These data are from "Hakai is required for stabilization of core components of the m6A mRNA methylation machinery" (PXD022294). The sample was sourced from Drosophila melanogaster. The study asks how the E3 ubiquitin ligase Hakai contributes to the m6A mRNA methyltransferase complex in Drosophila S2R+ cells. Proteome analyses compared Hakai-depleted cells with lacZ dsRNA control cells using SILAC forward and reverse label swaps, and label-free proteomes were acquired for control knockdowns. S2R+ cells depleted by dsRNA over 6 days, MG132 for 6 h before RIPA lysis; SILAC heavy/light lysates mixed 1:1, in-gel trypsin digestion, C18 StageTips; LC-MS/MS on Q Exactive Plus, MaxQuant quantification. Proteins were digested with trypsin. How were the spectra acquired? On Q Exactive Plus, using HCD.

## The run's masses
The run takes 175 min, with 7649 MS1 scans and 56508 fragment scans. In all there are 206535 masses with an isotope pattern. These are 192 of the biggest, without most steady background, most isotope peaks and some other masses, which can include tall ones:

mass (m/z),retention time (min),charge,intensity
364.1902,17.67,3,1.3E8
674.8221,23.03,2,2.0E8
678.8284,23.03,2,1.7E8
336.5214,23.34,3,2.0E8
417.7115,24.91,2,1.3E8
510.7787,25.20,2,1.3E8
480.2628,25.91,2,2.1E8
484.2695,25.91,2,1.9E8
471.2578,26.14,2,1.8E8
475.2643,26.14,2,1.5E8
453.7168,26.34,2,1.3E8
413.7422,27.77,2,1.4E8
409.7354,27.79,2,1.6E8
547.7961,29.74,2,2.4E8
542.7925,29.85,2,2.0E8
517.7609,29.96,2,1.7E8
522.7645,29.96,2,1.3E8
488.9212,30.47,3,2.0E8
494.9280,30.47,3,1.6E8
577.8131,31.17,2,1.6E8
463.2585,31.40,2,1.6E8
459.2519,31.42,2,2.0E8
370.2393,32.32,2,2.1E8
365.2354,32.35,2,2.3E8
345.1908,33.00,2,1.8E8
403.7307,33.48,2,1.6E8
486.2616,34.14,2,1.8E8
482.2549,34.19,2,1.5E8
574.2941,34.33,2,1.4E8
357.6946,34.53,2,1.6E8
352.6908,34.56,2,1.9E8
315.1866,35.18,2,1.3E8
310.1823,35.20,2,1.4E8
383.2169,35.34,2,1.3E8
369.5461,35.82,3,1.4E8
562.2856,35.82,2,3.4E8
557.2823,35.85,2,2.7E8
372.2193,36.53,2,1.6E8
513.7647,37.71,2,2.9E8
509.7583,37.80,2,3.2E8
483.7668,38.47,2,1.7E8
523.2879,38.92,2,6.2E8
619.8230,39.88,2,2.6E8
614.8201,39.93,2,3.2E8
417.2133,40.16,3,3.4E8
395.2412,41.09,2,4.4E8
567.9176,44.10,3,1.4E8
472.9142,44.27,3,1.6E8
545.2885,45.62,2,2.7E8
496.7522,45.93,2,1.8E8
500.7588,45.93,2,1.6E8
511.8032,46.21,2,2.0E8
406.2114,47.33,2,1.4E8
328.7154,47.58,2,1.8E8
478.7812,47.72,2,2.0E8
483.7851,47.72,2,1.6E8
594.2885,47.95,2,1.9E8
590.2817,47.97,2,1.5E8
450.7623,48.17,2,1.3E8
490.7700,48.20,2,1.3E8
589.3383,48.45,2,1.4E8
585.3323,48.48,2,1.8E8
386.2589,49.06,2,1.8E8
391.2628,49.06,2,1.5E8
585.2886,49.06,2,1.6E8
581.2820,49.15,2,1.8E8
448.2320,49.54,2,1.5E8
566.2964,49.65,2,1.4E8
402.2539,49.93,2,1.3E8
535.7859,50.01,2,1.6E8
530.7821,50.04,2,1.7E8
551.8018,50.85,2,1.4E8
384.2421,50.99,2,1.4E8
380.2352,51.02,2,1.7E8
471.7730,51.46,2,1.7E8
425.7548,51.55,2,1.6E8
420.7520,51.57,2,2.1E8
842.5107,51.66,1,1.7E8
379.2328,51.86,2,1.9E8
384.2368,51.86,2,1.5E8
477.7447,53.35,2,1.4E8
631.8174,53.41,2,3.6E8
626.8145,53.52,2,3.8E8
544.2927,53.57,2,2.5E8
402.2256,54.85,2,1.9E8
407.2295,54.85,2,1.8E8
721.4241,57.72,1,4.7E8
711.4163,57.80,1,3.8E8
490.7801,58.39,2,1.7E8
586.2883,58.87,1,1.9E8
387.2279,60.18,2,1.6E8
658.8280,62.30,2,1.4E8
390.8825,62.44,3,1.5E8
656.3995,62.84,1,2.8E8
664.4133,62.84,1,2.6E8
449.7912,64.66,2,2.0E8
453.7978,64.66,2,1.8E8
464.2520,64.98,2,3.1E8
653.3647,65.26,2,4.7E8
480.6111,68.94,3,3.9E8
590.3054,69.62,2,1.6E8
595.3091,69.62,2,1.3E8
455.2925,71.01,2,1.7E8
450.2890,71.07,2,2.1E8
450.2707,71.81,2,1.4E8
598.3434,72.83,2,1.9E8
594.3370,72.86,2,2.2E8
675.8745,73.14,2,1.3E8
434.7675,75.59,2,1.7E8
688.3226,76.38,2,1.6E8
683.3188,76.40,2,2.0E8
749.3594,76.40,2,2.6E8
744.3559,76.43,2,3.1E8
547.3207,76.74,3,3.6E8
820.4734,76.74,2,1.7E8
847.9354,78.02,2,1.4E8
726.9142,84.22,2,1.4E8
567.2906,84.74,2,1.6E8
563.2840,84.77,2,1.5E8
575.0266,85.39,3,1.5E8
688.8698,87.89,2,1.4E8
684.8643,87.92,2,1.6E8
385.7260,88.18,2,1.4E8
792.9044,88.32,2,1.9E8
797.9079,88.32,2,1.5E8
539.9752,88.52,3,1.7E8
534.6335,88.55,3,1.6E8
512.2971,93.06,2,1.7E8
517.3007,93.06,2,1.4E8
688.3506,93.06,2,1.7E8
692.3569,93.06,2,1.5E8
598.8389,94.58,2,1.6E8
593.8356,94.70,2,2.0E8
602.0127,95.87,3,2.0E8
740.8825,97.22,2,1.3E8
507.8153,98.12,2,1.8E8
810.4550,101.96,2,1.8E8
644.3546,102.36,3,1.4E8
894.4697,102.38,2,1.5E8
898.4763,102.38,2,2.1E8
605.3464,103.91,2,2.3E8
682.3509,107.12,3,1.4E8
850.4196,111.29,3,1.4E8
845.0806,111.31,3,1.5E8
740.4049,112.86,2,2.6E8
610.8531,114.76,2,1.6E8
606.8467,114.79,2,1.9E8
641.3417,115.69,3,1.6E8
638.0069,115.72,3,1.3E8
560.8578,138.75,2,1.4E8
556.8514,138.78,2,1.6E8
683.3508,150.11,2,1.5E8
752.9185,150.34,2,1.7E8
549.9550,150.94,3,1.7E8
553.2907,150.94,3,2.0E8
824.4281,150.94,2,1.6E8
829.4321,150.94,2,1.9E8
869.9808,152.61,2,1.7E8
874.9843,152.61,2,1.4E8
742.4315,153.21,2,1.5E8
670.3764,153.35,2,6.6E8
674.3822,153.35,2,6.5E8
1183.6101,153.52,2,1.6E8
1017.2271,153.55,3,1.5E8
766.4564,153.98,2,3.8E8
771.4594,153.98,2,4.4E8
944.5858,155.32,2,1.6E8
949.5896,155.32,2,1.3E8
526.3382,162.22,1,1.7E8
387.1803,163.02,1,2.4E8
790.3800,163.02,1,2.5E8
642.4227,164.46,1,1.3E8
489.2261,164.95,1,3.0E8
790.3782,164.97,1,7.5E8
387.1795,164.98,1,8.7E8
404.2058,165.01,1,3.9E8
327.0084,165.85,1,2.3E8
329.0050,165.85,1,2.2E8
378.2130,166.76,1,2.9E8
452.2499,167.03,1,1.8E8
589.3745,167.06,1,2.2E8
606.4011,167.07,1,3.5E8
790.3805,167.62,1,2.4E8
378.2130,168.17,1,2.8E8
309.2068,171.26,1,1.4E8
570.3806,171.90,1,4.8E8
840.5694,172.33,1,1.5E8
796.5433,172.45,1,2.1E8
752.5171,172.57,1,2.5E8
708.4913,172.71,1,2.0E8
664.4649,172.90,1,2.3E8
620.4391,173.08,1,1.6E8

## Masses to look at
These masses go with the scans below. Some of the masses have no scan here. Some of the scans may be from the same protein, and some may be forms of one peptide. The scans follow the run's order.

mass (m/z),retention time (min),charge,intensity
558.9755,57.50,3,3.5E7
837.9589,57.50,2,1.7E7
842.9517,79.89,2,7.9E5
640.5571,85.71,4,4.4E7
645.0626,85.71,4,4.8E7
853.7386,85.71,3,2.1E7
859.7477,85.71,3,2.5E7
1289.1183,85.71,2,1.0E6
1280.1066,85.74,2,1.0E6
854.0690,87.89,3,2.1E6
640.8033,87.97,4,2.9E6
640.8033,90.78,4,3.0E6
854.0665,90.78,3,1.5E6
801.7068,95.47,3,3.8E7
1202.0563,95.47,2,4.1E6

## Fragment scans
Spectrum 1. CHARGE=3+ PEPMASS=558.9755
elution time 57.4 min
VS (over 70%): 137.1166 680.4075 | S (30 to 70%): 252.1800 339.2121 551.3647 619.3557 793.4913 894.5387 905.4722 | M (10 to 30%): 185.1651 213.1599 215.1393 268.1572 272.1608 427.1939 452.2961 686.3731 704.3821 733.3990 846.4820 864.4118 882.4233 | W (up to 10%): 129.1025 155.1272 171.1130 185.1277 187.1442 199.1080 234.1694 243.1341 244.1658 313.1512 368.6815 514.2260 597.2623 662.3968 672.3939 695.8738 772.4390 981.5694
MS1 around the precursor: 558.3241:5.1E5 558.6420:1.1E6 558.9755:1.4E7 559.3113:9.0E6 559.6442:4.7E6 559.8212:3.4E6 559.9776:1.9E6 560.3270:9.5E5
Best match: MK[Label:13C(6)15N(2)]PTNNSTLEVISPK[Label:13C(6)15N(2)] (99%)
Fragment ions: y1-H2O+ = 137.1166 | y1+ = 155.1272 | int(PT-CO) = 171.1130 | int(VI-CO) = 185.1651 | int(TL-CO) = 187.1442 | int(PT) = 199.1080 | int(VI) = 213.1599 | int(TL) = 215.1393 | y2-H2O+ = 234.1694 | int(LE) = 243.1341 | y2+ = 252.1800 | b2+ = 268.1572 | int(PTN) = 313.1512 | y3+ = 339.2121 | int(PTNN) = 427.1939 | y4+ = 452.2961 | int(PTNNS) = 514.2260 | y5+ = 551.3647 | y6-H2O+ = 662.3968 | y6+ = 680.4075 | y13-NH3++ = 695.8738 | y13++ = 704.3821 | y14++ = 772.4390 | y7+ = 793.4913 | b8-H2O+ = 864.4118 | b8+ = 882.4233 | y8+ = 894.5387 | y9+ = 981.5694

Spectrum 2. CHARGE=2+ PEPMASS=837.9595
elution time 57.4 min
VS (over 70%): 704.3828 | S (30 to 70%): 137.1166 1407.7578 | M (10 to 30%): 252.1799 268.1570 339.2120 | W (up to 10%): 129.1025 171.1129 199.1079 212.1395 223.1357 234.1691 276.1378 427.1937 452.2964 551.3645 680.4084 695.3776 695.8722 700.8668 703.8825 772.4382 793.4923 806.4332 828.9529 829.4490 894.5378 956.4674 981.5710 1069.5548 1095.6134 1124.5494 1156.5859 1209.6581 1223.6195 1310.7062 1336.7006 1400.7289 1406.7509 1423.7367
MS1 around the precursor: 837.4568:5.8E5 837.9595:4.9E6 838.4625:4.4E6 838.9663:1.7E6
Same neutral mass as scan 1, at another charge and at about the same time. Shared peaks include scan 1's y4+, y5+, y6+, y7+, y8+, y9+, y13++ and y14++.
Best match: MK[Label:13C(6)15N(2)]PTNNSTLEVISPK[Label:13C(6)15N(2)] (99%)
Fragment ions: y1-H2O+ = 137.1166 | int(PT-CO) = 171.1129 | int(PT) = 199.1079 | y2-H2O+ = 234.1691 | y2+ = 252.1799 | b2+ = 268.1570 | y3+ = 339.2120 | int(PTNN) = 427.1937 | y4+ = 452.2964 | y5+ = 551.3645 | y6+ = 680.4084 | y13-H2O++ = 695.3776 | y13-NH3++ = 695.8722 | y13++ = 704.3828 | y14++ = 772.4382 | y7+ = 793.4923 | p-H2O++ = 828.9529 | p-NH3++ = 829.4490 | y8+ = 894.5378 | y9+ = 981.5710 | y10+ = 1095.6134 | b10+ = 1124.5494 | y11+ = 1209.6581 | b11+ = 1223.6195 | y12+ = 1310.7062 | b12+ = 1336.7006 | y13+ = 1407.7578 | b13+ = 1423.7367

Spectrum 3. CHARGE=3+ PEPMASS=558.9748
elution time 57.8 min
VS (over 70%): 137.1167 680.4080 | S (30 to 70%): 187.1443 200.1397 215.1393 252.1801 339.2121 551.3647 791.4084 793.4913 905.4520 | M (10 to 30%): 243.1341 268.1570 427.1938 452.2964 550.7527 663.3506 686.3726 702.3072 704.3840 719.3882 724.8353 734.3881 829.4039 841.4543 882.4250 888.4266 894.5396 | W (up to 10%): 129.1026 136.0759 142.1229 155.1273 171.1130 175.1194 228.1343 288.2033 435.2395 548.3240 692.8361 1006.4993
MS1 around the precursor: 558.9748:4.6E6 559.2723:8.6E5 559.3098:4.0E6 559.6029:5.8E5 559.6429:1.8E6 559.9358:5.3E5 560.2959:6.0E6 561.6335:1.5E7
Same neutral mass as scan 2, at another charge and at about the same time. The peaks in common include scan 2's y2+, y3+, y4+, y5+, y6+, y7+, y8+ and y13++.
Best match: MK[Label:13C(6)15N(2)]PTNNSTLEVISPK[Label:13C(6)15N(2)] (99%)
Fragment ions: y1-H2O+ = 137.1167 | y1+ = 155.1273 | y2+ = 252.1801 | b2+ = 268.1570 | y3+ = 339.2121 | int(PTNN) = 427.1938 | y4+ = 452.2964 | y5+ = 551.3647 | y6+ = 680.4080 | y13++ = 704.3840 | y7+ = 793.4913 | b8+ = 882.4250 | y8+ = 894.5396

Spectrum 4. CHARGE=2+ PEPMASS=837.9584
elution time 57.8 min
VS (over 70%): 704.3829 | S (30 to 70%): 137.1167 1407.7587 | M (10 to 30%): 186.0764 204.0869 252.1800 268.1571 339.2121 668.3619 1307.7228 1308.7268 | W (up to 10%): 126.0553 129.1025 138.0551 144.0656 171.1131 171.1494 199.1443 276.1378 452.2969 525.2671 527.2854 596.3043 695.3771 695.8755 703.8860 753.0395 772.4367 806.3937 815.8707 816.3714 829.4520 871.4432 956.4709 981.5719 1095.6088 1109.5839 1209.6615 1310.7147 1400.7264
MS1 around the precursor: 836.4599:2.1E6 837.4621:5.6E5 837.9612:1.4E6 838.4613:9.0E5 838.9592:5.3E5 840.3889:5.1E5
Same neutral mass as scan 3, at another charge and at about the same time. Recurring here: that scan's b2+, y2+, y3+, y4+ and y13++.
Best match: MK[Label:13C(6)15N(2)]PTNNSTLEVISPK[Label:13C(6)15N(2)] (99%)
Fragment ions: y1-H2O+ = 137.1167 | y2+ = 252.1800 | b2+ = 268.1571 | y3+ = 339.2121 | y4+ = 452.2969 | y13-H2O++ = 695.3771 | y13-NH3++ = 695.8755 | y13++ = 704.3829 | y14++ = 772.4367 | p-NH3++ = 829.4520 | y9+ = 981.5719 | y10+ = 1095.6088 | y11+ = 1209.6615 | y12+ = 1310.7147 | y13+ = 1407.7587

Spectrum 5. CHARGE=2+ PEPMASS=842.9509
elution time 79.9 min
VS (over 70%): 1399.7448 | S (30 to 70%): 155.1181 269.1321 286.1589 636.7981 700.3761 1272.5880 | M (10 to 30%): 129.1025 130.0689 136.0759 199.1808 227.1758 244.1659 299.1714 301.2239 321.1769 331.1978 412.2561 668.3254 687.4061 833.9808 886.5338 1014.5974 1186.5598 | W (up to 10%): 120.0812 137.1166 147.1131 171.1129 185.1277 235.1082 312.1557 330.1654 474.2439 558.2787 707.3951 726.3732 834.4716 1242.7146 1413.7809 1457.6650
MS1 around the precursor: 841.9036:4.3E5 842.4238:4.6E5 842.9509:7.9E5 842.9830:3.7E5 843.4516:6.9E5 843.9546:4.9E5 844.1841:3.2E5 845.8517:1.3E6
Best match: [Delta:H(2)C(2)]-MKPTNNSTLEVISPK (30%)
Fragment ions: y1-H2O+ = 129.1025 | a1+ = 130.0689 | y1+ = 147.1131 | y2+ = 244.1659 | b2-NH3+ = 269.1321 | b2+ = 286.1589 | y3+ = 331.1978 | y13++ = 700.3761 | y8+ = 886.5338 | y13+ = 1399.7448

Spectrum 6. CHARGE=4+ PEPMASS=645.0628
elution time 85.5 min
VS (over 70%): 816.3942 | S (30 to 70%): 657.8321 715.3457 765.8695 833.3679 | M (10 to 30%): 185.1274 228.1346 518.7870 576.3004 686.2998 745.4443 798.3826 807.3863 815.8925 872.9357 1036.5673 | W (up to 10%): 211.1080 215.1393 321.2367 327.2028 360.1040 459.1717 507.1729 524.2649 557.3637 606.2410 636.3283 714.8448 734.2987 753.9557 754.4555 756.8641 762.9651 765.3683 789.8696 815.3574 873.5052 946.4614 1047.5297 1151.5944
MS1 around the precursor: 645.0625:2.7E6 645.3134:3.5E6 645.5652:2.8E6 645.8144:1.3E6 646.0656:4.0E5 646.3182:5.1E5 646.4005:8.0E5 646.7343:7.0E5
Best match: VQVDDEFITTDYDYQTSHVK[Label:13C(6)15N(2)]R[Label:13C(6)15N(4)] (99%)
Fragment ions: y1+ = 185.1274 | b2-NH3+ = 211.1080 | int(IT) = 215.1393 | b2+ = 228.1346 | y2+ = 321.2367 | b3+ = 327.2028 | int(DDE) = 360.1040 | int(VDDE) = 459.1717 | int(DDEF) = 507.1729 | y8++ = 518.7870 | y4+ = 557.3637 | y9++ = 576.3004 | y10++ = 657.8321 | b6+ = 686.2998 | y11++ = 715.3457 | y6+ = 745.4443 | y12-H2O++ = 756.8641 | y12++ = 765.8695 | y13-H2O++ = 807.3863 | b7-H2O+ = 815.3574 | y13++ = 816.3942 | b7+ = 833.3679 | y14++ = 872.9357 | y7+ = 873.5052 | b8+ = 946.4614 | y8+ = 1036.5673 | y9+ = 1151.5944

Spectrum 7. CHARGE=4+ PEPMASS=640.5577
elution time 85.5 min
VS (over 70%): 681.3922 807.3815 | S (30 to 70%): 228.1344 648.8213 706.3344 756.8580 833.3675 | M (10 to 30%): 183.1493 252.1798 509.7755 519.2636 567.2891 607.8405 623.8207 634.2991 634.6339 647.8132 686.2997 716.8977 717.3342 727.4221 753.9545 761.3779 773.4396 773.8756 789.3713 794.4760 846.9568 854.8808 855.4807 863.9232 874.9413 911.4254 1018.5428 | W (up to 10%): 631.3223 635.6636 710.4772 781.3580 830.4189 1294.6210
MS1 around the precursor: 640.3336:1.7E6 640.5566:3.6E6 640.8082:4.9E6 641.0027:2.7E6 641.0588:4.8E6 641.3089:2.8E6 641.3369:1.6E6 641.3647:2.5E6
Compared with scan 6, the neutral mass is about 18.02 Da lighter. The peaks in common include scan 6's b2+, b6+ and b7+. Shifted by that mass, divided by the ion's charge: that scan's y6+ to 727.4221, y7+ to 855.4807, y8+ to 1018.5428, y8++ to 509.7755, y9++ to 567.2891.
Best match: VQVDDEFITTDYDYQTSHVKR (99%)
Fragment ions: b2+ = 228.1344 | y8++ = 509.7755 | y9++ = 567.2891 | y10++ = 648.8213 | b6+ = 686.2997 | y11++ = 706.3344 | y6+ = 727.4221 | y12++ = 756.8580 | y13++ = 807.3815 | b7+ = 833.3675 | y7+ = 855.4807 | y14++ = 863.9232 | y8+ = 1018.5428

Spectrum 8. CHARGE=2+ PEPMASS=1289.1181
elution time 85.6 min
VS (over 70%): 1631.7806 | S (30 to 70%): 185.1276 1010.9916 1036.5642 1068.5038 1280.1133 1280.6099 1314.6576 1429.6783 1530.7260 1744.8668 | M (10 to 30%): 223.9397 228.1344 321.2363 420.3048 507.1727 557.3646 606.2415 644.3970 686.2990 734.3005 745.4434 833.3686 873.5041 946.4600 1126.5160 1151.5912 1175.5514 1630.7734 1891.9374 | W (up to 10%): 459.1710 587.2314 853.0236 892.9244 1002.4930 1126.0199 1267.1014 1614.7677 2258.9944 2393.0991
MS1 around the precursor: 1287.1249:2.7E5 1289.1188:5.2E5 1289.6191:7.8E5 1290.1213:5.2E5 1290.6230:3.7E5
The same neutral mass as scan 6, in a different charge state and at about the same time. Shared peaks include that scan's b8+, y1+, y2+, y4+, y6+, y7+, y8+ and y9+.
Best match: VQVDDEFITTDYDYQTSHVK[Label:13C(6)15N(2)]R[Label:13C(6)15N(4)] (99%)
Fragment ions: y1+ = 185.1276 | b2+ = 228.1344 | y2+ = 321.2363 | y3+ = 420.3048 | int(VDDE) = 459.1710 | int(DDEF) = 507.1727 | y4+ = 557.3646 | y5+ = 644.3970 | b6+ = 686.2990 | y6+ = 745.4434 | b7+ = 833.3686 | y7+ = 873.5041 | b8+ = 946.4600 | y16++ = 1010.9916 | y8+ = 1036.5642 | y17++ = 1068.5038 | y18++ = 1126.0199 | y18++ iso1 = 1126.5160 | y9+ = 1151.5912 | y19++ = 1175.5514 | p-H2O++ = 1280.1133 | p-NH3++ = 1280.6099 | y10+ = 1314.6576 | y11+ = 1429.6783 | y12+ = 1530.7260 | y13+ = 1631.7806 | y14+ = 1744.8668 | y15+ = 1891.9374 | b20+ = 2393.0991

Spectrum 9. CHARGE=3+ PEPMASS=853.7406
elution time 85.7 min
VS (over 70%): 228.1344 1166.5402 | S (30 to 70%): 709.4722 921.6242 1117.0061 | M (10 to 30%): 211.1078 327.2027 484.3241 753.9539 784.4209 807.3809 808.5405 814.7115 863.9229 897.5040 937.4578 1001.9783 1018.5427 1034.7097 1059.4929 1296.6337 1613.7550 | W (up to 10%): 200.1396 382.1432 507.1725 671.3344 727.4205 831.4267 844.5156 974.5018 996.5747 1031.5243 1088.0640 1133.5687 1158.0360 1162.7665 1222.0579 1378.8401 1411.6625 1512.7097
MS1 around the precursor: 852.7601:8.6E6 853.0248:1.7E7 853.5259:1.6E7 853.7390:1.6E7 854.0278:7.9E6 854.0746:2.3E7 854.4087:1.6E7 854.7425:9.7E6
Same neutral mass as scan 7, in a different charge state and at about the same time. The peaks in common include scan 7's b2+, y6+, y8+, y13++ and y14++.
Best match: VQVDDEFITTDYDYQTSHVKR (99%)
Fragment ions: a2+ = 200.1396 | b2-NH3+ = 211.1078 | b2+ = 228.1344 | b3+ = 327.2027 | int(DDEF) = 507.1725 | y6+ = 727.4205 | y13++ = 807.3809 | y14++ = 863.9229 | y15++ = 937.4578 | y16++ = 1001.9783 | y8+ = 1018.5427 | y17++ = 1059.4929 | y18++ = 1117.0061 | y9+ = 1133.5687 | y19-NH3++ = 1158.0360 | y19++ = 1166.5402 | y20-NH3++ = 1222.0579 | y10+ = 1296.6337 | y11+ = 1411.6625 | y12+ = 1512.7097 | y13+ = 1613.7550

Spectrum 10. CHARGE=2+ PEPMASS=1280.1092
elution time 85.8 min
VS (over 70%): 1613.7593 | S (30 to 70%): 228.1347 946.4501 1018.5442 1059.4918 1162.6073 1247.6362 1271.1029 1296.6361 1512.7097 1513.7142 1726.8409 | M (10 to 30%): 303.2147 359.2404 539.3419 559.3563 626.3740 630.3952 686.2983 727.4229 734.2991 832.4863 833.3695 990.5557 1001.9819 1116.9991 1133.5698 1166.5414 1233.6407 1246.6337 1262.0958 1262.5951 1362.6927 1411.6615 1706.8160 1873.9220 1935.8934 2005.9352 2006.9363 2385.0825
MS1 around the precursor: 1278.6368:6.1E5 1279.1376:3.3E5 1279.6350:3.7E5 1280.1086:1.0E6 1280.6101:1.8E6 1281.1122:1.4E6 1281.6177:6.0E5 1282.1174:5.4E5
The same neutral mass as scan 7, in a different charge state and at about the same time. Recurring here: that scan's b2+, b6+, b7+, y6+ and y8+.
Best match: VQVDDEFITTDYDYQTSHVKR (99%)
Fragment ions: b2+ = 228.1347 | y2+ = 303.2147 | y4+ = 539.3419 | y5+ = 626.3740 | b6+ = 686.2983 | y6+ = 727.4229 | b7+ = 833.3695 | b8+ = 946.4501 | y16++ = 1001.9819 | y8+ = 1018.5442 | y17++ = 1059.4918 | y18++ = 1116.9991 | y9+ = 1133.5698 | y19++ = 1166.5414 | p-H2O++ = 1271.1029 | y10+ = 1296.6361 | y11+ = 1411.6615 | y12+ = 1512.7097 | y12+ iso1 = 1513.7142 | y13+ = 1613.7593 | y14+ = 1726.8409 | y15+ = 1873.9220 | b20+ = 2385.0825

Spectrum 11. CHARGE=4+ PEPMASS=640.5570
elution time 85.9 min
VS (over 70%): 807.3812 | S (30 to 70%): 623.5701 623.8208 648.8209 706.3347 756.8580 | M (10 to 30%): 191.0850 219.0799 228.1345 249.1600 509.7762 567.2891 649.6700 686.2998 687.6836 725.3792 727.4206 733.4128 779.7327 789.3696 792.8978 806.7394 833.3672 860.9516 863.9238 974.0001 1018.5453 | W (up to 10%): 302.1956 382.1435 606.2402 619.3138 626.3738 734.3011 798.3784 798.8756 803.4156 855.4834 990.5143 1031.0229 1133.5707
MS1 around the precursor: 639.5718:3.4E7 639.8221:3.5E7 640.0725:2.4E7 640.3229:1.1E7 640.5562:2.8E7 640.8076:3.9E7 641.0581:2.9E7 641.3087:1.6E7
Same neutral mass as scan 9, at another charge and at about the same time. The peaks in common include that scan's b2+, y6+, y8+, y9+, y13++ and y14++.
Best match: VQVDDEFITTDYDYQTSHVKR (99%)
Fragment ions: b2+ = 228.1345 | y8++ = 509.7762 | y9++ = 567.2891 | y5+ = 626.3738 | y10++ = 648.8209 | b6+ = 686.2998 | y11++ = 706.3347 | y6+ = 727.4206 | y12++ = 756.8580 | y13-H2O++ = 798.3784 | y13-NH3++ = 798.8756 | y13++ = 807.3812 | b7+ = 833.3672 | y7+ = 855.4834 | y14++ = 863.9238 | y8+ = 1018.5453 | y9+ = 1133.5707

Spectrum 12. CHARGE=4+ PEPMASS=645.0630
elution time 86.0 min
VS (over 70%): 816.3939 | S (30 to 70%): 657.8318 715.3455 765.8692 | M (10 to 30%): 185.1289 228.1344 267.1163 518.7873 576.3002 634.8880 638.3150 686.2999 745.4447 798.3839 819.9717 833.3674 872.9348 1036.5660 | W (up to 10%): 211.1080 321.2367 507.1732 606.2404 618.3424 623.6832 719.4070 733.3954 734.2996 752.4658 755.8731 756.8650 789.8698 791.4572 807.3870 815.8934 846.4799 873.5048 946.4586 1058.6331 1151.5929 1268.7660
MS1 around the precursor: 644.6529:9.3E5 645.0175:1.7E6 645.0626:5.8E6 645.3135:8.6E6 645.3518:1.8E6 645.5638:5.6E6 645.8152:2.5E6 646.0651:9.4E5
Same precursor as scan 6. Recurring here: scan 6's y8++, y9+, y9++, y10++, y11++, y12++, y13++ and y14++.
Best match: VQVDDEFITTDYDYQTSHVK[Label:13C(6)15N(2)]R[Label:13C(6)15N(4)] (99%)
Fragment ions: y1+ = 185.1289 | b2-NH3+ = 211.1080 | b2+ = 228.1344 | y2+ = 321.2367 | int(DDEF) = 507.1732 | y8++ = 518.7873 | y9++ = 576.3002 | y10++ = 657.8318 | b6+ = 686.2999 | y11++ = 715.3455 | y6+ = 745.4447 | y12-H2O++ = 756.8650 | y12++ = 765.8692 | y13-H2O++ = 807.3870 | y13++ = 816.3939 | b7+ = 833.3674 | y14++ = 872.9348 | y7+ = 873.5048 | b8+ = 946.4586 | y8+ = 1036.5660 | y9+ = 1151.5929

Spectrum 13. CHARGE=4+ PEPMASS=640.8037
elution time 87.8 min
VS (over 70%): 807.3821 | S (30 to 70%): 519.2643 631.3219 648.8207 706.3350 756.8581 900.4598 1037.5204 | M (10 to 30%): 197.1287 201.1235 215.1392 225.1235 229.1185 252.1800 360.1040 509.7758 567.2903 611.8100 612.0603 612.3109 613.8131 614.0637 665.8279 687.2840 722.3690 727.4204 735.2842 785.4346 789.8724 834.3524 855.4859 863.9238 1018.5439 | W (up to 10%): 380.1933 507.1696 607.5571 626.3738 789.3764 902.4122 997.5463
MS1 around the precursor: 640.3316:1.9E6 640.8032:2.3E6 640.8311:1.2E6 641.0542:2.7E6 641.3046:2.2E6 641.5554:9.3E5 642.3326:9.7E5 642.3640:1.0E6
Relative to scan 10, the neutral mass is about 0.98 Da heavier. The peaks in common include scan 10's y5+, y6+ and y8+. Moved by the same mass: that scan's b2+ to 229.1185, b6+ to 687.2840, b7+ to 834.3524.
Best match: VQ[Deamidated]VDDEFITTDYDYQTSHVKR (98%)
Fragment ions: int(IT-H2O) = 197.1287 | a2+ = 201.1235 | int(IT) = 215.1392 | b2+ = 229.1185 | int(DDE) = 360.1040 | int(DDEF) = 507.1696 | y8++ = 509.7758 | y9++ = 567.2903 | y5+ = 626.3738 | y10++ = 648.8207 | b6+ = 687.2840 | y11++ = 706.3350 | y6+ = 727.4204 | y12++ = 756.8581 | y13++ = 807.3821 | b7+ = 834.3524 | y7+ = 855.4859 | y14++ = 863.9238 | y8+ = 1018.5439

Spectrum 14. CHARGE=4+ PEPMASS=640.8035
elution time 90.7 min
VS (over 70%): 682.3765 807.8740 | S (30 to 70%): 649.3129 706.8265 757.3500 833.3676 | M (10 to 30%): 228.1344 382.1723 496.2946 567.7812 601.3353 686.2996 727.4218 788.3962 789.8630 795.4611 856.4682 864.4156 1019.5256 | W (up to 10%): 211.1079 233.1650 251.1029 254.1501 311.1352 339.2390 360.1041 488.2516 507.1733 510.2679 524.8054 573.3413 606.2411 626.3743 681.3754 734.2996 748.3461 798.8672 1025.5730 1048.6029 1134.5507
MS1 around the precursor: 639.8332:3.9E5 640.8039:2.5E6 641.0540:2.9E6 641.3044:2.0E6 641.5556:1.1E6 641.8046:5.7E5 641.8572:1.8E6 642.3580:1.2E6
Against scan 10, the neutral mass is about 0.98 Da heavier. Recurring here: that scan's b2+, b6+, b7+, y5+ and y6+. Shifted by that mass: that scan's y8+ to 1019.5256, y9+ to 1134.5507.
Best match: VQVDDEFITTDYDYQ[Deamidated]TSHVKR (99%)
Fragment ions: b2-NH3+ = 211.1079 | b2+ = 228.1344 | int(DDE) = 360.1041 | int(DDEF) = 507.1733 | y8++ = 510.2679 | y9++ = 567.7812 | y5+ = 626.3743 | y10++ = 649.3129 | b6+ = 686.2996 | y11++ = 706.8265 | y6+ = 727.4218 | y12-H2O++ = 748.3461 | y12++ = 757.3500 | y13-H2O++ = 798.8672 | y13++ = 807.8740 | b7+ = 833.3676 | y7+ = 856.4682 | y14++ = 864.4156 | y8+ = 1019.5256 | y9+ = 1134.5507

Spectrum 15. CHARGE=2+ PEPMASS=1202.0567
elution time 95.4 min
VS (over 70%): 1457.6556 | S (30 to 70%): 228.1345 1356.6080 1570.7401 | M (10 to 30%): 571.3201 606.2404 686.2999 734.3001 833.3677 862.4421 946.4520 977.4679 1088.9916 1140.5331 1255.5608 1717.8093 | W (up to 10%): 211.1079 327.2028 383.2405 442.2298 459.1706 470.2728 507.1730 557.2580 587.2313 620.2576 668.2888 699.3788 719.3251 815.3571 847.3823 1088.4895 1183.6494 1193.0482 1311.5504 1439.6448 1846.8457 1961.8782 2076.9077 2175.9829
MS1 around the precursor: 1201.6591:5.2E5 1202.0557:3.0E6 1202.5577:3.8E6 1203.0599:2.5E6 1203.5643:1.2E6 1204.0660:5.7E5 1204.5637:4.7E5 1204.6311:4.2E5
Against scan 11, this peptide measures about 156.10 Da lighter. The peaks in common include that scan's b2+, b6+ and b7+. Moved by the same mass: scan 11's y5+ to 470.2728 (y4+ here), y6+ to 571.3201 (y5+ here), y7+ to 699.3788 (y6+ here), y8+ to 862.4421 (y7+ here), y9+ to 977.4679 (y8+ here).
Best match: VQVDDEFITTDYDYQTSHVK (99%)
Fragment ions: b2-NH3+ = 211.1079 | b2+ = 228.1345 | b3+ = 327.2028 | y3+ = 383.2405 | b4+ = 442.2298 | int(VDDE) = 459.1706 | y4+ = 470.2728 | int(DDEF) = 507.1730 | b5+ = 557.2580 | y5+ = 571.3201 | b6-H2O+ = 668.2888 | b6+ = 686.2999 | y6+ = 699.3788 | b7-H2O+ = 815.3571 | b7+ = 833.3677 | y7+ = 862.4421 | b8+ = 946.4520 | y8+ = 977.4679 | y18++ = 1088.4895 | y18++ iso1 = 1088.9916 | y9+ = 1140.5331 | p-H2O++ = 1193.0482 | y10+ = 1255.5608 | y11+ = 1356.6080 | y12-H2O+ = 1439.6448 | y12+ = 1457.6556 | y13+ = 1570.7401 | y14+ = 1717.8093 | y15+ = 1846.8457 | y16+ = 1961.8782 | y17+ = 2076.9077 | y18+ = 2175.9829

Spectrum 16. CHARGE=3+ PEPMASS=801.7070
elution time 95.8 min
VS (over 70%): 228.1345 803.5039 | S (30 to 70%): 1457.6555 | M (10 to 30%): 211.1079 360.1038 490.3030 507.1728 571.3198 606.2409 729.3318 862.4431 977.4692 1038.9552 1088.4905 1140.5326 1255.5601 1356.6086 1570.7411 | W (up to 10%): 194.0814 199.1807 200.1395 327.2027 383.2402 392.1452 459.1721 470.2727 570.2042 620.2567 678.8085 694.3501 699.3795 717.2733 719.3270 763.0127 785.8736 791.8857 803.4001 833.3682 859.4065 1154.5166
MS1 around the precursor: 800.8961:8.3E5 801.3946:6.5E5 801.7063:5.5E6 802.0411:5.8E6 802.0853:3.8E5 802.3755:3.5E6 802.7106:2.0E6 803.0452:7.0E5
The same neutral mass as scan 15, at another charge and at about the same time. Recurring here: that scan's y7+, y8+, y9+, y10+, y11+, y12+, y13+ and y18++.
Best match: VQVDDEFITTDYDYQTSHVK (99%)
Fragment ions: a2+ = 200.1395 | b2-NH3+ = 211.1079 | b2+ = 228.1345 | b3+ = 327.2027 | int(DDE) = 360.1038 | y3+ = 383.2402 | int(DEF) = 392.1452 | int(VDDE) = 459.1721 | y4+ = 470.2727 | int(DDEF) = 507.1728 | y5+ = 571.3198 | y11++ = 678.8085 | y6+ = 699.3795 | y12++ = 729.3318 | y13++ = 785.8736 | b7+ = 833.3682 | y14++ = 859.4065 | y7+ = 862.4431 | y8+ = 977.4692 | y17++ = 1038.9552 | y18++ = 1088.4905 | y9+ = 1140.5326 | y10+ = 1255.5601 | y11+ = 1356.6086 | y12+ = 1457.6555 | y13+ = 1570.7411

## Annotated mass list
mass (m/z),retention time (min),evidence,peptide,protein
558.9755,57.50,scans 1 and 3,MK[Label:13C(6)15N(2)]PTNNSTLEVISPK[Label:13C(6)15N(2)],Inos
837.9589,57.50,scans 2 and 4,MK[Label:13C(6)15N(2)]PTNNSTLEVISPK[Label:13C(6)15N(2)],Inos
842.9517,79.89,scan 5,[Delta:H(2)C(2)]-MKPTNNSTLEVISPK (only a guess),"Inos, if the peptide is right"
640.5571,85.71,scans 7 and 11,VQVDDEFITTDYDYQTSHVKR,Inos
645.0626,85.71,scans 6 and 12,VQVDDEFITTDYDYQTSHVK[Label:13C(6)15N(2)]R[Label:13C(6)15N(4)],Inos
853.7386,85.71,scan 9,VQVDDEFITTDYDYQTSHVKR,Inos
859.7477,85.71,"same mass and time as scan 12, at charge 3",VQVDDEFITTDYDYQTSHVK[Label:13C(6)15N(2)]R[Label:13C(6)15N(4)],Inos
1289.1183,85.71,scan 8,VQVDDEFITTDYDYQTSHVK[Label:13C(6)15N(2)]R[Label:13C(6)15N(4)],Inos
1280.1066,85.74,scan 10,VQVDDEFITTDYDYQTSHVKR,Inos
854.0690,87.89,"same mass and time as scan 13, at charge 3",VQ[Deamidated]VDDEFITTDYDYQTSHVKR,Inos
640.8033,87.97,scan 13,VQ[Deamidated]VDDEFITTDYDYQTSHVKR,Inos
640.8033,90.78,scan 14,VQVDDEFITTDYDYQ[Deamidated]TSHVKR,Inos
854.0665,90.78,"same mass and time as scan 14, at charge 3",VQVDDEFITTDYDYQ[Deamidated]TSHVKR,Inos
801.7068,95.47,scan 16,VQVDDEFITTDYDYQTSHVK,Inos
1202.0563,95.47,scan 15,VQVDDEFITTDYDYQTSHVK,Inos

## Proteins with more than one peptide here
- Scans 1, 2, 3, 4, 6, 7, 8, 9, 10, 11, 12, 13, 14, 15 and 16: 3 peptides of Inositol-3-phosphate synthase (Inos, O97477). These scans cover residues 1-36 of its 565 residues. Scan 5 may belong here too.